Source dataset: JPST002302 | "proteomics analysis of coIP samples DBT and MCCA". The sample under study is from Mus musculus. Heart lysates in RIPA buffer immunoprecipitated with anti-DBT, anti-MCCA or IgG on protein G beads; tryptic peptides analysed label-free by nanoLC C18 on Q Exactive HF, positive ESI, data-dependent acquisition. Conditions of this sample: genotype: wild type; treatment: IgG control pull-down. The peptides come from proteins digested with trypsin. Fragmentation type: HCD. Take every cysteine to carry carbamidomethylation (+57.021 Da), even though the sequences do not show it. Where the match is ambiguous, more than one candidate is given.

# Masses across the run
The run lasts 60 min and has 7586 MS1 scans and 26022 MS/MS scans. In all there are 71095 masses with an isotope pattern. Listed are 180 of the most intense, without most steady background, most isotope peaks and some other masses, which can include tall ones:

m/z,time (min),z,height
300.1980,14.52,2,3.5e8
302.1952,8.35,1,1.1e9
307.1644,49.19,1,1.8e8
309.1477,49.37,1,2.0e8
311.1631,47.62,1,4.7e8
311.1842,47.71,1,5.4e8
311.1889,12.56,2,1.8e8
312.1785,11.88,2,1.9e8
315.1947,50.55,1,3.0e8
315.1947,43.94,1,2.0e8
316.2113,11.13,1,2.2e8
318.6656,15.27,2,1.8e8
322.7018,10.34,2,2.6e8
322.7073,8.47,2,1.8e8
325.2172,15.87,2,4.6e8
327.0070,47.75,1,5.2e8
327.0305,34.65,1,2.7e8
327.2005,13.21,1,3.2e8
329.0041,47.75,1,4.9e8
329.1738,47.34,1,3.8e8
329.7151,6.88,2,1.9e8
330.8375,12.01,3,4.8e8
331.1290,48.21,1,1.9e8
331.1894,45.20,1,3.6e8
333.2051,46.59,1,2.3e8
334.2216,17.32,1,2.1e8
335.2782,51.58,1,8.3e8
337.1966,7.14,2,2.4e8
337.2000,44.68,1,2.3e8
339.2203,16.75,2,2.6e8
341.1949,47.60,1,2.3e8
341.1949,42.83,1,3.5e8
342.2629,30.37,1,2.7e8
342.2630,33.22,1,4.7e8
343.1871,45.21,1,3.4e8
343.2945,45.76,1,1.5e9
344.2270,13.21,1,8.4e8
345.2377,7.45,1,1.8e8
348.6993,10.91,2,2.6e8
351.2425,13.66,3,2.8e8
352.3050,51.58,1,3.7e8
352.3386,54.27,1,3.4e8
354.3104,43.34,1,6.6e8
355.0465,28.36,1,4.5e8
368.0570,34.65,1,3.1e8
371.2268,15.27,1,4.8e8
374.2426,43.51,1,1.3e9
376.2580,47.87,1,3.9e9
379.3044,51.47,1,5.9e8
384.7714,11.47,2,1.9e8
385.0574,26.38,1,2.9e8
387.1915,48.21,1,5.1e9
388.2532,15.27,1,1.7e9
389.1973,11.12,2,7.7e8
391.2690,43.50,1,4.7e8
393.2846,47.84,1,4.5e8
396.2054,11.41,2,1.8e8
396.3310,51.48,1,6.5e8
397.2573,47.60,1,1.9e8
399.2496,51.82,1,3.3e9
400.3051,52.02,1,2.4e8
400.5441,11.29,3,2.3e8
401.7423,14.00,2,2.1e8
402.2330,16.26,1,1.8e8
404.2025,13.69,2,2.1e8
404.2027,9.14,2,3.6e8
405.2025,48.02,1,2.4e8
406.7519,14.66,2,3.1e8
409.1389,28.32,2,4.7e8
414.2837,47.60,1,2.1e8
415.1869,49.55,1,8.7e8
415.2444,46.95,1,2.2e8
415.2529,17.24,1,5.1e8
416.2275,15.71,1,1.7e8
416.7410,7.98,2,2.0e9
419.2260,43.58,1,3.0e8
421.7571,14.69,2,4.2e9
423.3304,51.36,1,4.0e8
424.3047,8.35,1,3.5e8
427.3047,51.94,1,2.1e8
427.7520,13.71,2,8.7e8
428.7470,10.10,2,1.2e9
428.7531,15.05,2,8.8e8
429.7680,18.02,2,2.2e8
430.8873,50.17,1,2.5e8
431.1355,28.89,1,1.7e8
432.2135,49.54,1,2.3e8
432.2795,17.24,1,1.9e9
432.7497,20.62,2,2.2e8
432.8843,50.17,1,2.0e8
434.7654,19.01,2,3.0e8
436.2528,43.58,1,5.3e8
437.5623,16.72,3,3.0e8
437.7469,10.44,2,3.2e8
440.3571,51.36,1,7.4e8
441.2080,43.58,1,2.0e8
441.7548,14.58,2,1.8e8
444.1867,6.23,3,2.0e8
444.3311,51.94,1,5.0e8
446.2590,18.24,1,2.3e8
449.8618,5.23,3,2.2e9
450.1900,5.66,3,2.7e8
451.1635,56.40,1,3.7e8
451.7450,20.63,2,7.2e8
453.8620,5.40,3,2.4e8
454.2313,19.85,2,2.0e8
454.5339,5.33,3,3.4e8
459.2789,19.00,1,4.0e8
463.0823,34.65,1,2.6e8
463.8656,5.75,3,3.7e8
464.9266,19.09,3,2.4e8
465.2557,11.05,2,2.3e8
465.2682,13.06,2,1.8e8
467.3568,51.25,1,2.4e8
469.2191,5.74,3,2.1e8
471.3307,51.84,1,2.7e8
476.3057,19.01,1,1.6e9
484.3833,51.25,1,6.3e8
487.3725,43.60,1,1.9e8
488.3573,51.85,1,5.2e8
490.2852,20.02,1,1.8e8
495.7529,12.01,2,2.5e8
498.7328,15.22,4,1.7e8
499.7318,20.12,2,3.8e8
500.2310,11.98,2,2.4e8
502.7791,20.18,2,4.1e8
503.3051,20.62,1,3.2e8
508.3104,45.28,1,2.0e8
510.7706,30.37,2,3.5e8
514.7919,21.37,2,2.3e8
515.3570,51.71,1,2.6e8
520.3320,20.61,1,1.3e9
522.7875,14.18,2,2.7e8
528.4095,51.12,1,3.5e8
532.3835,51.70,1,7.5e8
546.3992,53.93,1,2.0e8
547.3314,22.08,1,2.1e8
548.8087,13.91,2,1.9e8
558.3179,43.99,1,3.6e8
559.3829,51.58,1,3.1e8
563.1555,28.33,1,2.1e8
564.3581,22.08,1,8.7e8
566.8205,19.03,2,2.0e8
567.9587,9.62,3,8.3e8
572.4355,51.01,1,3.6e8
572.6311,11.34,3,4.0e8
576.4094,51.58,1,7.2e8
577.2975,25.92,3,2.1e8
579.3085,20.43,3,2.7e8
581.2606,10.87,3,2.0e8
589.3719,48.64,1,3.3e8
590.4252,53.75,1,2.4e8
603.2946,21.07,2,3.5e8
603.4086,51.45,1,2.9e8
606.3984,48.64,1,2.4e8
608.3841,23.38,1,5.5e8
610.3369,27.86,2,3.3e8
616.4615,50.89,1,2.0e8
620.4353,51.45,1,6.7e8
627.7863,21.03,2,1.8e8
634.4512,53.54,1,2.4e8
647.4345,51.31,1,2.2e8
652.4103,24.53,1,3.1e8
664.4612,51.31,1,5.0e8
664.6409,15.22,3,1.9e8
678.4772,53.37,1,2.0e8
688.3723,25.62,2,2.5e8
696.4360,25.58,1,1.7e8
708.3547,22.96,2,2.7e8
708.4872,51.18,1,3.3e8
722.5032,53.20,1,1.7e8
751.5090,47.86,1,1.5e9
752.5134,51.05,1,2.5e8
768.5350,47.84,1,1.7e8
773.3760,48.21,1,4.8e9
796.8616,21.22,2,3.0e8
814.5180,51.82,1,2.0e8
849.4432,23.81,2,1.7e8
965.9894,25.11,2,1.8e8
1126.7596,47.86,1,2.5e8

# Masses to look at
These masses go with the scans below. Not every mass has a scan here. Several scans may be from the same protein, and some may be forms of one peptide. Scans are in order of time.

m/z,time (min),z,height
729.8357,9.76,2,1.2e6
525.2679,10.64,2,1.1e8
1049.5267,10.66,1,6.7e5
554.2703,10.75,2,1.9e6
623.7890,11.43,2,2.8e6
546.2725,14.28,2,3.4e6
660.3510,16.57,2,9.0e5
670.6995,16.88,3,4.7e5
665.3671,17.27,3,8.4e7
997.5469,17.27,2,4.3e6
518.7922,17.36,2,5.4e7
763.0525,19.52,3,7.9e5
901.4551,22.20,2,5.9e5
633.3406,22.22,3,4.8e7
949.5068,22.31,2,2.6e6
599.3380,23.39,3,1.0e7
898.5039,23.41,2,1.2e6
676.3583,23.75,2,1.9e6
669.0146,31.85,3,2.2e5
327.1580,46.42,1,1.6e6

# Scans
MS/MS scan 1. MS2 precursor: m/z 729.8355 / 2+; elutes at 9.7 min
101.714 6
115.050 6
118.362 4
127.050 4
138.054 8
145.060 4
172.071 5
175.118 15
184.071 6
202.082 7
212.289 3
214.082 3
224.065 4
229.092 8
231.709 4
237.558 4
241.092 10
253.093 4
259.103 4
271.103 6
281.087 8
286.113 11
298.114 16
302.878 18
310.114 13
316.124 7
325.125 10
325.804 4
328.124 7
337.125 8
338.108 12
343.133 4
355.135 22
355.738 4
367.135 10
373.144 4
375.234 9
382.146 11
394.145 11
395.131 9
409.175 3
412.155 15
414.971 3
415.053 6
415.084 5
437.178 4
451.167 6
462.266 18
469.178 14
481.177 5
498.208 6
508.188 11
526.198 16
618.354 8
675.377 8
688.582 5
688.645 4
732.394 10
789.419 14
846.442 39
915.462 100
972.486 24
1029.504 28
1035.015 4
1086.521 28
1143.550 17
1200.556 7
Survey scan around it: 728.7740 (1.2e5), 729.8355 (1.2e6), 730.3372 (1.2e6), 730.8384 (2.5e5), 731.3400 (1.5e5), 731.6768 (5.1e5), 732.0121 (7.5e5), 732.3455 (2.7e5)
Top hit: unknown

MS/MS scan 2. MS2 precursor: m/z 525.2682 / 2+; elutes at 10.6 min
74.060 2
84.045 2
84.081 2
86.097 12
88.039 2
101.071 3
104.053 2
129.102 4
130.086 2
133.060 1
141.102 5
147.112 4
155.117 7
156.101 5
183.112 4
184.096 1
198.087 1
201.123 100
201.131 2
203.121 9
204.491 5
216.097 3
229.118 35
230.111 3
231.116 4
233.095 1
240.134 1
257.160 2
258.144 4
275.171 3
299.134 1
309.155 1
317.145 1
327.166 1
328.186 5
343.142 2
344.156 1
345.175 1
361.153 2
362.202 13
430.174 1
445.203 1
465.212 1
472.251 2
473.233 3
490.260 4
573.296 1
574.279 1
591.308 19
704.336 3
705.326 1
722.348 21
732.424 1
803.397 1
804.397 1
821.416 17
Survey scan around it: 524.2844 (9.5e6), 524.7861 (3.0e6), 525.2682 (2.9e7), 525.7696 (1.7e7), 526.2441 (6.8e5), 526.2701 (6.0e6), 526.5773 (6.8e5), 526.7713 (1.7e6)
Top hit: DIVMTQSQK [0.99]
Ion assignments: 201.123 a2, 229.118 b2, 722.348 y6, 591.308 y5, 821.416 y7, 362.202 y3, 86.097 imm(L/I), 203.121 int VM-CO, 328.186 b3, 129.102 y1-H2O, 147.112 y1, 231.116 int VM, 258.144 y2-NH3, 490.260 y4, 275.171 y2, 230.111 int TQ, 101.071 imm(Q), 704.336 y6-H2O, 216.097 int QS, 473.233 y4-NH3, 257.160 y2-H2O, 88.039 a1, 472.251 y4-H2O, 104.053 imm(M), 84.081 imm(K-NH3), 130.086 y1-NH3, 343.142 int MTQ-H2O, 74.060 imm(T), 361.153 int MTQ, 84.045 imm(Q-NH3), 804.397 y7-NH3, 317.145 int TQS, 705.326 y6-NH3, 299.134 int TQS-H2O, 198.087 int QS-H2O, 344.156 int QSQ, 233.095 int MT, 345.175 y3-NH3, 445.203 int TQSQ, 573.296 y5-H2O, 574.279 y5-NH3

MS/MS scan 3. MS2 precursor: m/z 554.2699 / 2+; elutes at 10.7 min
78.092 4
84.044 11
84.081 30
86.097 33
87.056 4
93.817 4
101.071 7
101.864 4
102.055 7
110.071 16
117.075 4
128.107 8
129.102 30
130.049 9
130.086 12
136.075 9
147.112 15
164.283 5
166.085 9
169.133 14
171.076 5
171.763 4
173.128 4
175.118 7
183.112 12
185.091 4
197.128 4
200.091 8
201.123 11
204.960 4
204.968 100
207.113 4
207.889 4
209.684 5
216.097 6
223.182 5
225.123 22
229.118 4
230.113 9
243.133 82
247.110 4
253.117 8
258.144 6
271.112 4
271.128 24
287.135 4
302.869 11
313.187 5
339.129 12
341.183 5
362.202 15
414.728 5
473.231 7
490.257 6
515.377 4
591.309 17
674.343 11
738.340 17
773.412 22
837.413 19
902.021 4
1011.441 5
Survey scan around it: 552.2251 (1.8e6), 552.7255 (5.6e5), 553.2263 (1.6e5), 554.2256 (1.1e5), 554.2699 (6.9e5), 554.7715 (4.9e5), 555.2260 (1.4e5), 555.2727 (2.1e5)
Relative to scan 2, the neutral mass is about 58.00 Da heavier. Recurring here: scan 2's y1, y3, y4 and y5.
Top hit: (ac)-DIVM(ox)TQSQK [0.99]
Ion assignments: 243.133 a2, 86.097 imm(L/I), 129.102 y1-H2O, 84.081 imm(K-NH3), 271.128 b2, 773.412 y7-CH4SO, 837.413 y7, 738.340 y6, 591.309 y5, 147.112 y1, 362.202 y3, 130.086 y1-NH3, 84.044 imm(Q-NH3), 674.343 y6-CH4SO, 130.049 a1, 253.117 b2-H2O, 473.231 y4-NH3, 101.071 imm(Q), 258.144 y2-NH3, 490.257 y4

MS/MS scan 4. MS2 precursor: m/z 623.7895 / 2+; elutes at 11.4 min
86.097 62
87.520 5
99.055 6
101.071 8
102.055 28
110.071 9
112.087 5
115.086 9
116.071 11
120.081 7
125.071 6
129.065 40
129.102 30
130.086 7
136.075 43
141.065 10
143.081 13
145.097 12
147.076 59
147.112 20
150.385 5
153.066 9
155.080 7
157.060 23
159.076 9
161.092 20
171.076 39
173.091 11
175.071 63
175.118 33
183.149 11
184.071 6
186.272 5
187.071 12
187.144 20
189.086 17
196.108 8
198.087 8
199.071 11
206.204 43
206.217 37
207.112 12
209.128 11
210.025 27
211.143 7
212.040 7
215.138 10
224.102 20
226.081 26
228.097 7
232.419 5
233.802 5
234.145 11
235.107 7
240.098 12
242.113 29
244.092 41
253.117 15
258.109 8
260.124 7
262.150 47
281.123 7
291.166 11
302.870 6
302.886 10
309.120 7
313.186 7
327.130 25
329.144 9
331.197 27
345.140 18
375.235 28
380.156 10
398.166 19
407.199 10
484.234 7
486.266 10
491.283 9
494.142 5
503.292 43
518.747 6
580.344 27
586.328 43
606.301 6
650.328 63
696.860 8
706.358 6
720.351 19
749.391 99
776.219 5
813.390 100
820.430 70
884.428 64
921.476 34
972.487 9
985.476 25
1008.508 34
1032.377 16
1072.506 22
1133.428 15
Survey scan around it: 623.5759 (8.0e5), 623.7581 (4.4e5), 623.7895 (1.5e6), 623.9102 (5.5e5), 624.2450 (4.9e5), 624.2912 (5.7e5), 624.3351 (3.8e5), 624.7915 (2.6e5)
Top hit: SSSTAYM(ox)QLSR [0.99]
Ion assignments: 813.390 y6, 749.391 y6-CH4SO, 820.430 y7-CH4SO, 884.428 y7, 175.071 b2, 650.328 y5, 86.097 imm(L/I), 147.076 a2, 262.150 y2, 136.075 imm(Y), 586.328 y5-CH4SO, 503.292 y4, 244.092 b3-H2O, 1008.508 y9-CH4SO, 921.476 y8-CH4SO, 175.118 y1, 242.113 int STA-H2O, 375.235 y3, 985.476 y8, 157.060 b2-H2O, 1072.506 y9, 345.140 b4-H2O, 407.199 y6(2+), 486.266 y4-NH3, 101.071 imm(Q), 260.124 int STA, 484.234 y8-H2O(2+), 112.087 imm(R-NH3)

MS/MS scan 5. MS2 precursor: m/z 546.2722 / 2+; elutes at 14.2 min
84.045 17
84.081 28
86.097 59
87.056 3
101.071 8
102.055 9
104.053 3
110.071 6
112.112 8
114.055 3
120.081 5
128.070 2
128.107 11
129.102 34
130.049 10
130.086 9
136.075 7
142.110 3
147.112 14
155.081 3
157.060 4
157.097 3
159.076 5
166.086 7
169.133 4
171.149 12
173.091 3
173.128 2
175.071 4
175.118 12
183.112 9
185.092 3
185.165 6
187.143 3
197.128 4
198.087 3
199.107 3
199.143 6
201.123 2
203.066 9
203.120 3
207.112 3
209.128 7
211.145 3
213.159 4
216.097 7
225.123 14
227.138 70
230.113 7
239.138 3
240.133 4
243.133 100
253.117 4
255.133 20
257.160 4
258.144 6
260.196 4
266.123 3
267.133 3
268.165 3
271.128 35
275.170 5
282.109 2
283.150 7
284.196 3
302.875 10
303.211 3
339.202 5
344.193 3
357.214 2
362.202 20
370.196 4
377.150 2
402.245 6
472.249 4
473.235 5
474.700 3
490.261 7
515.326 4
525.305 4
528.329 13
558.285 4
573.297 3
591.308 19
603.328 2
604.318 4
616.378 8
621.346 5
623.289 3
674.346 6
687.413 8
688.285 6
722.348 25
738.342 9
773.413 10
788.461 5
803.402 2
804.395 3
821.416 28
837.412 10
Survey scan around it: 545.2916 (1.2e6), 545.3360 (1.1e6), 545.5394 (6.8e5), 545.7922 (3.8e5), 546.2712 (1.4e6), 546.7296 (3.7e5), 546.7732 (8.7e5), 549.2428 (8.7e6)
Relative to scan 3, this peptide measures about 16.00 Da lighter. The peaks in common include scan 3's b2, y1, y3, y4 and y5. Shifted by that mass: that scan's y6 to 722.348, y7 to 821.416.
Top hit: (ac)-DIVMTQSQK [0.99]
Ion assignments: 243.133 a2, 86.097 imm(L/I), 271.128 b2, 129.102 y1-H2O, 84.081 imm(K-NH3), 821.416 y7, 722.348 y6, 362.202 y3, 591.308 y5, 84.045 imm(Q-NH3), 147.112 y1, 130.049 a1, 130.086 y1-NH3, 101.071 imm(Q), 490.261 y4, 258.144 y2-NH3, 275.170 y2, 473.235 y4-NH3, 257.160 y2-H2O, 253.117 b2-H2O, 370.196 b3, 472.249 y4-H2O, 804.395 y7-NH3, 573.297 y5-H2O, 344.193 y3-H2O, 104.053 imm(M), 803.402 y7-H2O

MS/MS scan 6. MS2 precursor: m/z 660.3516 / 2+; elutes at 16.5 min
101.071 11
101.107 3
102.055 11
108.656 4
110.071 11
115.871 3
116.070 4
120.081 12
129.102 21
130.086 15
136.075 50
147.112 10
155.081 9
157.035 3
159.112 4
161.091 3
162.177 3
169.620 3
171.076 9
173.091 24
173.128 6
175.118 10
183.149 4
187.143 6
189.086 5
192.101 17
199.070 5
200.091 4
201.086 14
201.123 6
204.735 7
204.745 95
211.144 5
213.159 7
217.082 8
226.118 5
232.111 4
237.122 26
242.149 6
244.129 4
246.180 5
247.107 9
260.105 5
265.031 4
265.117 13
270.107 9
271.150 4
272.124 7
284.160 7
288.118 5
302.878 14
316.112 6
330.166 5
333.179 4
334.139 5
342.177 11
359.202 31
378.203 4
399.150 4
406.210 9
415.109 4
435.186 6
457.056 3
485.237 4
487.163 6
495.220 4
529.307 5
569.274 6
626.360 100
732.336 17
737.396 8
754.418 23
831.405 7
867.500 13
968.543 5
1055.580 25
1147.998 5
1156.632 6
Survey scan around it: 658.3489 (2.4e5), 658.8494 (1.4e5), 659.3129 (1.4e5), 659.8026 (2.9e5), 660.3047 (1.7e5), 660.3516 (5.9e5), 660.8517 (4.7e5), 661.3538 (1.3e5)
Top hit: YTSTLQPGIPSR [0.99]
Ion assignments: 626.360 y6, 136.075 imm(Y), 359.202 y3, 237.122 a2, 1055.580 y10, 754.418 y7, 265.117 b2, 867.500 y8, 342.177 y3-NH3, 101.071 imm(Q), 175.118 y1, 171.076 int TS-H2O, 155.081 int PG, 247.107 b2-H2O, 737.396 y7-NH3, 435.186 b4-H2O, 242.149 int LQ, 1156.632 y11, 334.139 b3-H2O, 211.144 int IP, 226.118 int QP, 529.307 y5, 968.543 y9, 189.086 int TS, 183.149 int IP-CO, 161.091 int TS-CO

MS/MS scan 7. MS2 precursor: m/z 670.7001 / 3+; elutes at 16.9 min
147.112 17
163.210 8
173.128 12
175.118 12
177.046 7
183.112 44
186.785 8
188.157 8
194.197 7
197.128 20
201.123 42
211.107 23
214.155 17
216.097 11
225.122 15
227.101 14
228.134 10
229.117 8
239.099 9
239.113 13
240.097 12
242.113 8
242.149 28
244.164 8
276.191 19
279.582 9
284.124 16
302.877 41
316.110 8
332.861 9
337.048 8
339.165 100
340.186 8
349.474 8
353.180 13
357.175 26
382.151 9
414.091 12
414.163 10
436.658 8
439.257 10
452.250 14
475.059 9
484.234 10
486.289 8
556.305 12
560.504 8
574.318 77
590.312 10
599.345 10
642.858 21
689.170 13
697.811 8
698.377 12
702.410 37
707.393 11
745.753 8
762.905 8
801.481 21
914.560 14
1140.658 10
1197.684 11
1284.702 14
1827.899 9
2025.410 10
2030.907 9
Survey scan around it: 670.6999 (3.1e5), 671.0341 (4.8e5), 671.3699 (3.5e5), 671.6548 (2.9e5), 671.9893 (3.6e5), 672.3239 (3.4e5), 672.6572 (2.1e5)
Top hit: EVQLQQSGPELVKP(ox)GASVK [0.65]
Ion assignments: 339.165 b3-H2O, 574.318 y6, 201.123 a2, 702.410 y7, 242.149 int QL, 357.175 b3, 211.107 b2-H2O, 801.481 y8, 642.858 y13(2+), 214.155 int QL-CO, 147.112 y1, 284.124 int GPE, 452.250 b4-H2O, 914.560 y9, 1284.702 y13, 227.101 int PE, 698.377 y14-NH3(2+), 556.305 y6-H2O, 1197.684 y12, 216.097 int QS, 599.345 y12(2+), 1140.658 y11, 228.134 int VQ, 229.117 b2, 340.186 int PEL, 242.113 int SGP

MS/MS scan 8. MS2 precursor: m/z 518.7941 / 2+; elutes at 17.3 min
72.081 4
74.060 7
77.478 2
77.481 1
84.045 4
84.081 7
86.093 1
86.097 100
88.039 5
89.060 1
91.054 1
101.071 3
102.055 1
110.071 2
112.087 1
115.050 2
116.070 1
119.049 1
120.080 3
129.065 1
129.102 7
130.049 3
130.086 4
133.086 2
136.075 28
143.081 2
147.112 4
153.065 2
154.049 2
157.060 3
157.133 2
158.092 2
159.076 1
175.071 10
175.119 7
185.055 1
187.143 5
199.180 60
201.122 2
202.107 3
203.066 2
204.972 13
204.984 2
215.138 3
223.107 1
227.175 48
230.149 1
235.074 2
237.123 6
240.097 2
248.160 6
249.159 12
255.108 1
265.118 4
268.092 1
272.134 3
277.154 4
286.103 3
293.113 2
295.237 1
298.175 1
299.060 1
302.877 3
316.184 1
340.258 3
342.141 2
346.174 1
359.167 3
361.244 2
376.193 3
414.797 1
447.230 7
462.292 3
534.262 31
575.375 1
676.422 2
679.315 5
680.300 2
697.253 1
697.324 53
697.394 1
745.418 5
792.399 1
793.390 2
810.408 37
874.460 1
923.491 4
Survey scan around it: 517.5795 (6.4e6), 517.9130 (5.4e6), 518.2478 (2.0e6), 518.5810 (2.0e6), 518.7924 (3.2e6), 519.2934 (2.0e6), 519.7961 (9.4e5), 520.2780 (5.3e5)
Top hit: LLIYSASNR [0.99]
Ion assignments: 86.097 imm(L/I), 199.180 a2, 697.324 y6, 227.175 b2, 810.408 y7, 534.262 y5, 136.075 imm(Y), 249.159 int IY-CO, 175.119 y1, 447.230 y4, 679.315 y6-H2O, 277.154 int IY, 923.491 y8, 340.258 b3, 359.167 y3-NH3, 272.134 y2-NH3, 376.193 y3, 158.092 y1-NH3, 680.300 y6-NH3, 792.399 y7-H2O, 112.087 imm(R-NH3), 159.076 int SA
Looks chimeric with: DSTYSM(ox)SSTLTLTK [z=3] - 147.112 y1, 203.066 b2, 248.160 y2, 361.244 y3, 462.292 y4, 575.375 y5, 676.422 y6

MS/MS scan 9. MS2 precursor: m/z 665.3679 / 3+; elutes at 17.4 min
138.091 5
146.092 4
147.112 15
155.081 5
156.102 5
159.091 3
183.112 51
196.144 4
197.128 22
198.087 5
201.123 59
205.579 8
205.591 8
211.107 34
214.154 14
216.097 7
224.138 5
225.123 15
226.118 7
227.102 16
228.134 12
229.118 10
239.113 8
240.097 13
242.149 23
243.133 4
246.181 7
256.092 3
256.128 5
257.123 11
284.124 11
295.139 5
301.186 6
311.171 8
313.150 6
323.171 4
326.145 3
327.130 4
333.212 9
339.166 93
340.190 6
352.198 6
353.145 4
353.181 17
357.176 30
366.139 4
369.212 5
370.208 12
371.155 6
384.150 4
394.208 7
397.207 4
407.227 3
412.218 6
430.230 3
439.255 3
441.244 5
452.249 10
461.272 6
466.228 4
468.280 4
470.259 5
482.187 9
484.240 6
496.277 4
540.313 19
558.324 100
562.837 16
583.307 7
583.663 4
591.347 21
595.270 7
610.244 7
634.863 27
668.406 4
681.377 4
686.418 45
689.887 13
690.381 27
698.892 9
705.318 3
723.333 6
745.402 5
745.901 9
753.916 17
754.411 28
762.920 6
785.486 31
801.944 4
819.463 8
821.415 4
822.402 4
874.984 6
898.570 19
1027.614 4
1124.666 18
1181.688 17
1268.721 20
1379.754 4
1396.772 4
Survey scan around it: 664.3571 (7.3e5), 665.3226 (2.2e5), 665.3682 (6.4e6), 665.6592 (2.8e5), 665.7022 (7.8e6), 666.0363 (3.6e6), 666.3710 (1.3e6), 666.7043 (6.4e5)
Top hit: EVQLQQSGPELVKPGASVK [0.99]
Ion assignments: 558.324 y6, 339.166 b3-H2O, 201.123 a2, 686.418 y7, 211.107 b2-H2O, 785.486 y8, 357.176 b3, 754.411 y15-NH3(2+), 634.863 y13(2+), 690.381 y14-NH3(2+), 242.149 int QL, 591.347 y12(2+), 1268.721 y13, 898.570 y9, 540.313 y6-H2O, 1124.666 y11, 753.916 y15-H2O(2+), 1181.688 y12, 562.837 y11(2+), 227.102 int PE, 147.112 y1, 225.123 int EL-H2O, 214.154 int QL-CO, 689.887 y14-H2O(2+), 228.134 int VQ, 370.208 int QLQ, 284.124 int GPE, 257.123 int QQ, 229.118 b2, 452.249 b4-H2O, 698.892 y14(2+), 333.212 y3, 819.463 y16(2+), 246.181 y2, 216.097 int QS, 226.118 int PGA, 412.218 int PGASV, 371.155 int SGPE, 874.984 y17-NH3(2+), 461.272 y5, 313.150 int PGAS, 762.920 y15(2+), 155.081 int GP, 198.087 int QS-H2O, 470.259 b4, 1379.754 y14-NH3, 1027.614 y10, 397.207 int GPEL, 1396.772 y14, 243.133 int EL, 668.406 y7-H2O, 439.255 int PELV

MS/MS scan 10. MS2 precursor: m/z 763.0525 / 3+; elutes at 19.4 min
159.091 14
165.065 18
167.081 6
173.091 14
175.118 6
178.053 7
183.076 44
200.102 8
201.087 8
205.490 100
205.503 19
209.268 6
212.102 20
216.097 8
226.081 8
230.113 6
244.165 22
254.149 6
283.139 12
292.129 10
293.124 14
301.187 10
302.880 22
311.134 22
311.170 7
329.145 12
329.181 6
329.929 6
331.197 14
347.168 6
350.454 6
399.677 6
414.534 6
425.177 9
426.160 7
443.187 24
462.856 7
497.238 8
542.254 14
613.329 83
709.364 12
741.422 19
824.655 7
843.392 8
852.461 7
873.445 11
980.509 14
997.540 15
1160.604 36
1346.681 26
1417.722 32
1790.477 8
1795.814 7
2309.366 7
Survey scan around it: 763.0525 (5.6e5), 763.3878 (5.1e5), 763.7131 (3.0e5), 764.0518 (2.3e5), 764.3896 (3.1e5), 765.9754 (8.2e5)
Top hit: (ac)-ASQNVGTAVAWYQQKPGQSPK [0.85]
Ion assignments: 613.329 y6, 183.076 b2-H2O, 1160.604 y10, 1417.722 y12, 1346.681 y11, 443.187 b4, 244.165 y2, 311.134 b3-H2O, 212.102 int GTA-H2O, 741.422 y7, 997.540 y9, 159.091 imm(W), 173.091 a2, 980.509 y9-NH3, 542.254 b5, 331.197 y3, 329.145 b3, 283.139 int PGQ, 709.364 y12(2+), 873.445 y16(2+), 292.129 int YQ, 425.177 b4-H2O, 201.087 b2, 216.097 int SQ, 426.160 b4-NH3, 852.461 y8-NH3, 329.181 int VGTA, 230.113 int GTA

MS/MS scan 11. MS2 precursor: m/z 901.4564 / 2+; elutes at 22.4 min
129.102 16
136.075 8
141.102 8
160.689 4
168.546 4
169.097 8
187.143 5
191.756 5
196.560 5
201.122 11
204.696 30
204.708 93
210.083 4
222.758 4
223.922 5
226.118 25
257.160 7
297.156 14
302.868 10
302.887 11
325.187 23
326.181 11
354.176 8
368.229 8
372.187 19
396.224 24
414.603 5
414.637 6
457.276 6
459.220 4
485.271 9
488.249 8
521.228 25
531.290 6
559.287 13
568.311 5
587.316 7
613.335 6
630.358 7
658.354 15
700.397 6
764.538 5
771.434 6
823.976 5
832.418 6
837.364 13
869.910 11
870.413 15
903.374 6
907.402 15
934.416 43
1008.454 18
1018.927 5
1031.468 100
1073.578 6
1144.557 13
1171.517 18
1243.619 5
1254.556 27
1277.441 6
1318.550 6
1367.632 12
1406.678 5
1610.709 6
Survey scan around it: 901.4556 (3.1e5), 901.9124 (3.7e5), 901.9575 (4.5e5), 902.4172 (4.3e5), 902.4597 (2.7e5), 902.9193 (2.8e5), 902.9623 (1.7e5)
Top hit: APQVYVLPPP(ox)AEEM(ox)TK [0.65]
Ion assignments: 1031.468 y9, 934.416 y8, 396.224 b4, 325.187 int PQV, 129.102 y1-H2O, 870.413 y8-CH4SO, 658.354 b6, 297.156 b3, 559.287 b5, 837.364 y7, 1144.557 y10, 368.229 a4, 169.097 b2, 136.075 imm(Y), 141.102 a2, 488.249 int PQVY, 587.316 int PQVYV, 630.358 a6, 771.434 b7, 700.397 int PQVYVL, 531.290 a5, 1406.678 y12, 1243.619 y11

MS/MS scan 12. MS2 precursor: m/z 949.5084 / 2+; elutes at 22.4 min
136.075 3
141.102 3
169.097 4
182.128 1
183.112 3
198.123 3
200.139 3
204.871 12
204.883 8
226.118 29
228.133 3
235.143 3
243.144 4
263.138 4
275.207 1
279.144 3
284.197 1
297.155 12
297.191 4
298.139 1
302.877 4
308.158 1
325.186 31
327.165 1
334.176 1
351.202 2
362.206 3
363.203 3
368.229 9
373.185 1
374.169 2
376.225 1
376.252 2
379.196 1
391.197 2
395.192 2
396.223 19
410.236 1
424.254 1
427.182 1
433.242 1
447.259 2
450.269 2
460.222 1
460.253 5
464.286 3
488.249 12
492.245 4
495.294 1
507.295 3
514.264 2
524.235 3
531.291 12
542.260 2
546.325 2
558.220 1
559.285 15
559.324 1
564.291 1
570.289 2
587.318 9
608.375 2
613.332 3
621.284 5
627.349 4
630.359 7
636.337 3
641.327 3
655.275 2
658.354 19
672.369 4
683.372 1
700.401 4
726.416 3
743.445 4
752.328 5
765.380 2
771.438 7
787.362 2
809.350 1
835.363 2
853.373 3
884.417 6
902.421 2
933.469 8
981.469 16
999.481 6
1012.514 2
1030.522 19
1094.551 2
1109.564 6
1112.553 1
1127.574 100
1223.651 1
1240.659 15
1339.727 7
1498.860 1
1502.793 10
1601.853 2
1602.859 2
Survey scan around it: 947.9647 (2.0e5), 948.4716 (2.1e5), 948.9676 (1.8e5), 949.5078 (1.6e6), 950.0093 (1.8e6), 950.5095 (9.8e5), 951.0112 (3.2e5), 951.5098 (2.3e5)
Top hit: APQVYVLPPPAEEMTKK [0.99]
Ion assignments: 1127.574 y10, 325.186 int PQV, 226.118 int PQ, 396.223 b4, 658.354 b6, 1030.522 y9, 559.285 b5, 1240.659 y11, 488.249 int PQVY, 297.155 b3, 531.291 a5, 1502.793 y13, 368.229 a4, 587.318 int PQVYV, 933.469 y8, 630.359 a6, 1339.727 y12, 771.438 b7, 1109.564 y10-H2O, 621.284 int PPPAEE, 743.445 a7, 169.097 b2, 263.138 int VY, 492.245 int PPPAE, 700.401 int PQVYVL, 279.144 b3-H2O, 141.102 a2, 507.295 y4, 198.123 int PQ-CO, 636.337 y5, 362.206 int VYV, 235.143 int VY-CO, 136.075 imm(Y), 228.133 int QV, 641.327 b6-NH3, 200.139 int QV-CO, 363.203 int PPPA, 524.235 int PPAEE, 1012.514 y9-H2O, 1602.859 y14 M+1, 395.192 int PPAE, 765.380 y6, 391.197 int QVY, 1601.853 y14, 655.275 int PPAEEM, 542.260 b5-NH3, 376.252 y3, 379.196 b4-NH3, 298.139 int PAE, 564.291 y10(2+), 558.220 int PAEEM, 376.225 int YVL, 427.182 int PAEE, 275.207 y2

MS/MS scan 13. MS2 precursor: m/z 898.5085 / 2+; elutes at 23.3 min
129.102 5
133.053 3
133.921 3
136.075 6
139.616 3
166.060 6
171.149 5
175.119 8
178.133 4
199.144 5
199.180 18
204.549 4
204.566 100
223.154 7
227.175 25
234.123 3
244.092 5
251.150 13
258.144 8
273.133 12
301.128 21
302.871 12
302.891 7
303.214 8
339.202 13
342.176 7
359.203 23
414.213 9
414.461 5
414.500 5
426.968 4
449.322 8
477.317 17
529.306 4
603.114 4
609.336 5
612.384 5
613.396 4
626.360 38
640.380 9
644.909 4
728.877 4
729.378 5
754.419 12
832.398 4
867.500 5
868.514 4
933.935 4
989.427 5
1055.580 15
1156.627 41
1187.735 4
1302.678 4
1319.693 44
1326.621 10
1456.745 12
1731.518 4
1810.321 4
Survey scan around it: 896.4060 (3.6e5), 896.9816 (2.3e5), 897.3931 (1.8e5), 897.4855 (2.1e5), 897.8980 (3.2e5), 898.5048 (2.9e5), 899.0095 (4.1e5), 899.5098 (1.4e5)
Relative to scan 6, the neutral mass is about 476.31 Da heavier. The peaks in common include scan 6's y1, y3, y5, y6, y7, y8, y10 and y11.
Top hit: LLIHYTSTLQPGIPSR [0.99]
Ion assignments: 1319.693 y12, 1156.627 y11, 626.360 y6, 227.175 b2, 359.203 y3, 301.128 int HY, 199.180 a2, 477.317 b4, 1055.580 y10, 339.202 int LQP, 251.150 int IH, 1456.745 y13, 754.419 y7, 273.133 int HY-CO, 640.380 b5, 414.213 int IHY, 175.119 y1, 449.322 a4, 342.176 y3-NH3, 223.154 int IH-CO, 136.075 imm(Y), 609.336 y6-NH3, 867.500 y8, 612.384 a5, 729.378 y13(2+) M+1, 728.877 y13(2+), 529.306 y5

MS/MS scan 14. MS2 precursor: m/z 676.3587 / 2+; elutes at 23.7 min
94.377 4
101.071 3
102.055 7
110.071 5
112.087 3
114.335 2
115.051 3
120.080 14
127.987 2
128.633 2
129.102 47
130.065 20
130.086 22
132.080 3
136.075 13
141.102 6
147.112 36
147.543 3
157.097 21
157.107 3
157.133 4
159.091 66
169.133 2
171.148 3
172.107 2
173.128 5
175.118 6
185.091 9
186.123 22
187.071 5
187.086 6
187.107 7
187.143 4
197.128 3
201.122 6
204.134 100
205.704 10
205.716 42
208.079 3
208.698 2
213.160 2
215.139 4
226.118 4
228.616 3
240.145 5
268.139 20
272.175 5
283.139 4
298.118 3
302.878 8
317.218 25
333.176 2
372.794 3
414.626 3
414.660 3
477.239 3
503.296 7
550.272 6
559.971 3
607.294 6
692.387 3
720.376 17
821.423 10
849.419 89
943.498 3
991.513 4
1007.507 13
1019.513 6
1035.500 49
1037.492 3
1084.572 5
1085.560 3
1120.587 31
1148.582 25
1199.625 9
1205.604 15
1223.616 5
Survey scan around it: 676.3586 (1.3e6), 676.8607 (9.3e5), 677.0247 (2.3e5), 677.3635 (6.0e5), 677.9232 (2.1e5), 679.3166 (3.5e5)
Top hit: (pyro)-QRPGQGLEWIGK [0.99]
Ion assignments: 204.134 y2, 849.419 b8, 159.091 imm(W), 1035.500 b9, 129.102 y1-H2O, 147.112 y1, 1120.587 a10, 317.218 y3, 1148.582 b10, 186.123 y2-H2O, 130.086 y1-NH3, 268.139 b2, 720.376 b7, 1205.604 b11, 1007.507 a9, 821.423 a8, 187.107 y2-NH3, 503.296 y4, 102.055 imm(E), 550.272 b5, 607.294 b6, 1084.572 y10, 240.145 a2, 283.139 int PGQ, 692.387 a7, 101.071 imm(Q), 112.087 imm(R-NH3)

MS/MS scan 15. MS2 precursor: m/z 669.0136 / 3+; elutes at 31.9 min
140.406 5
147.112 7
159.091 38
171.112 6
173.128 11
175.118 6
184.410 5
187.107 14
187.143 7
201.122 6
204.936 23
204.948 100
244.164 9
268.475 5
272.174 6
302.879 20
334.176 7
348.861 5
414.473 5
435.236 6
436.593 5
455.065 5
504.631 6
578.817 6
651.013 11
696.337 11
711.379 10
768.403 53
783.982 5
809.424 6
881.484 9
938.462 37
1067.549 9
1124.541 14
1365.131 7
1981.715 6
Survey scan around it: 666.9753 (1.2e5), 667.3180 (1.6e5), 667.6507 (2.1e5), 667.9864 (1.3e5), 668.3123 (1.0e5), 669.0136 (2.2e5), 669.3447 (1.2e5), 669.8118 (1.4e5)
Top hit: QRPEQGLEWIGYIYPR [0.99]
Ion assignments: 768.403 y6, 159.091 imm(W), 938.462 b8, 1124.541 b9, 696.337 b6, 711.379 y5, 1067.549 y8, 881.484 y7, 334.176 int IGY, 272.174 y2, 175.118 y1, 171.112 int GL, 435.236 y3, 809.424 b7

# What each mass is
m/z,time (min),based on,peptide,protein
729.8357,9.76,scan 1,not assigned,-
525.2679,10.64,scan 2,DIVMTQSQK,Anti-HIV fusion peptide monocolonal anitbody light chain vFP5.01 (A0A2S0DFH5)
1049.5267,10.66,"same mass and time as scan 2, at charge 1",DIVMTQSQK,Anti-HIV fusion peptide monocolonal anitbody light chain vFP5.01 (A0A2S0DFH5)
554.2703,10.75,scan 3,(ac)-DIVM(ox)TQSQK,Anti-HIV fusion peptide monocolonal anitbody light chain vFP5.01 (A0A2S0DFH5)
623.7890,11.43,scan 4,SSSTAYM(ox)QLSR,a variant or close relative of Ig-like domain-containing protein (Q9D8L4)
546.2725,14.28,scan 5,(ac)-DIVMTQSQK,Anti-HIV fusion peptide monocolonal anitbody light chain vFP5.01 (A0A2S0DFH5)
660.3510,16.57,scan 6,YTSTLQPGIPSR,Igkv19-93
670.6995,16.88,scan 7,EVQLQQSGPELVKP(ox)GASVK (uncertain),"Igh (or a close relative), if the peptide is right"
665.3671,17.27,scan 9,EVQLQQSGPELVKPGASVK,Igh (or a close relative)
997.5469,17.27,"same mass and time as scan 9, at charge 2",EVQLQQSGPELVKPGASVK,Igh (or a close relative)
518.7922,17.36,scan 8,LLIYSASNR,Anti-HIV fusion peptide monocolonal anitbody light chain vFP5.01 (A0A2S0DFH5)
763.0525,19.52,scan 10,(ac)-ASQNVGTAVAWYQQKPGQSPK,a variant or close relative of Anti-HIV fusion peptide monocolonal anitbody light chain vFP5.01 (A0A2S0DFH5)
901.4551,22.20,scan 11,APQVYVLPPP(ox)AEEM(ox)TK (uncertain),"Ig-like domain-containing protein (Q9D8L4), if the peptide is right"
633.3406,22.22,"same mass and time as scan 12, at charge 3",APQVYVLPPPAEEMTKK,Ig-like domain-containing protein (Q9D8L4)
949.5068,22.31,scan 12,APQVYVLPPPAEEMTKK,Ig-like domain-containing protein (Q9D8L4)
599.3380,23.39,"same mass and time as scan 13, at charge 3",LLIHYTSTLQPGIPSR,Igkv19-93
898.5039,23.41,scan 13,LLIHYTSTLQPGIPSR,Igkv19-93
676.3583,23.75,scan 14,(pyro)-QRPGQGLEWIGK,Ig-like domain-containing protein (Q9D8L4)
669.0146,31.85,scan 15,QRPEQGLEWIGYIYPR,a variant or close relative of Ig-like domain-containing protein (Q9D8L4)
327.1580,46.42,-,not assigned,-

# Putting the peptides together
- Scans 2, 3, 5, 8 and 10: 3 peptides of Anti-HIV fusion peptide monocolonal anitbody light chain vFP5.01 (A0A2S0DFH5) or of its close relatives.
- Scans 4, 12, 14 and 15: 4 peptides of Ig-like domain-containing protein (Q9D8L4) or of its close relatives. Scan 11 may belong here too.
- Scans 6 and 13: 2 peptides of Immunoglobulin kappa chain variable 19-93 (Igkv19-93, A0A0G2JFZ3). These scans cover residues 66-81 of its 115 residues.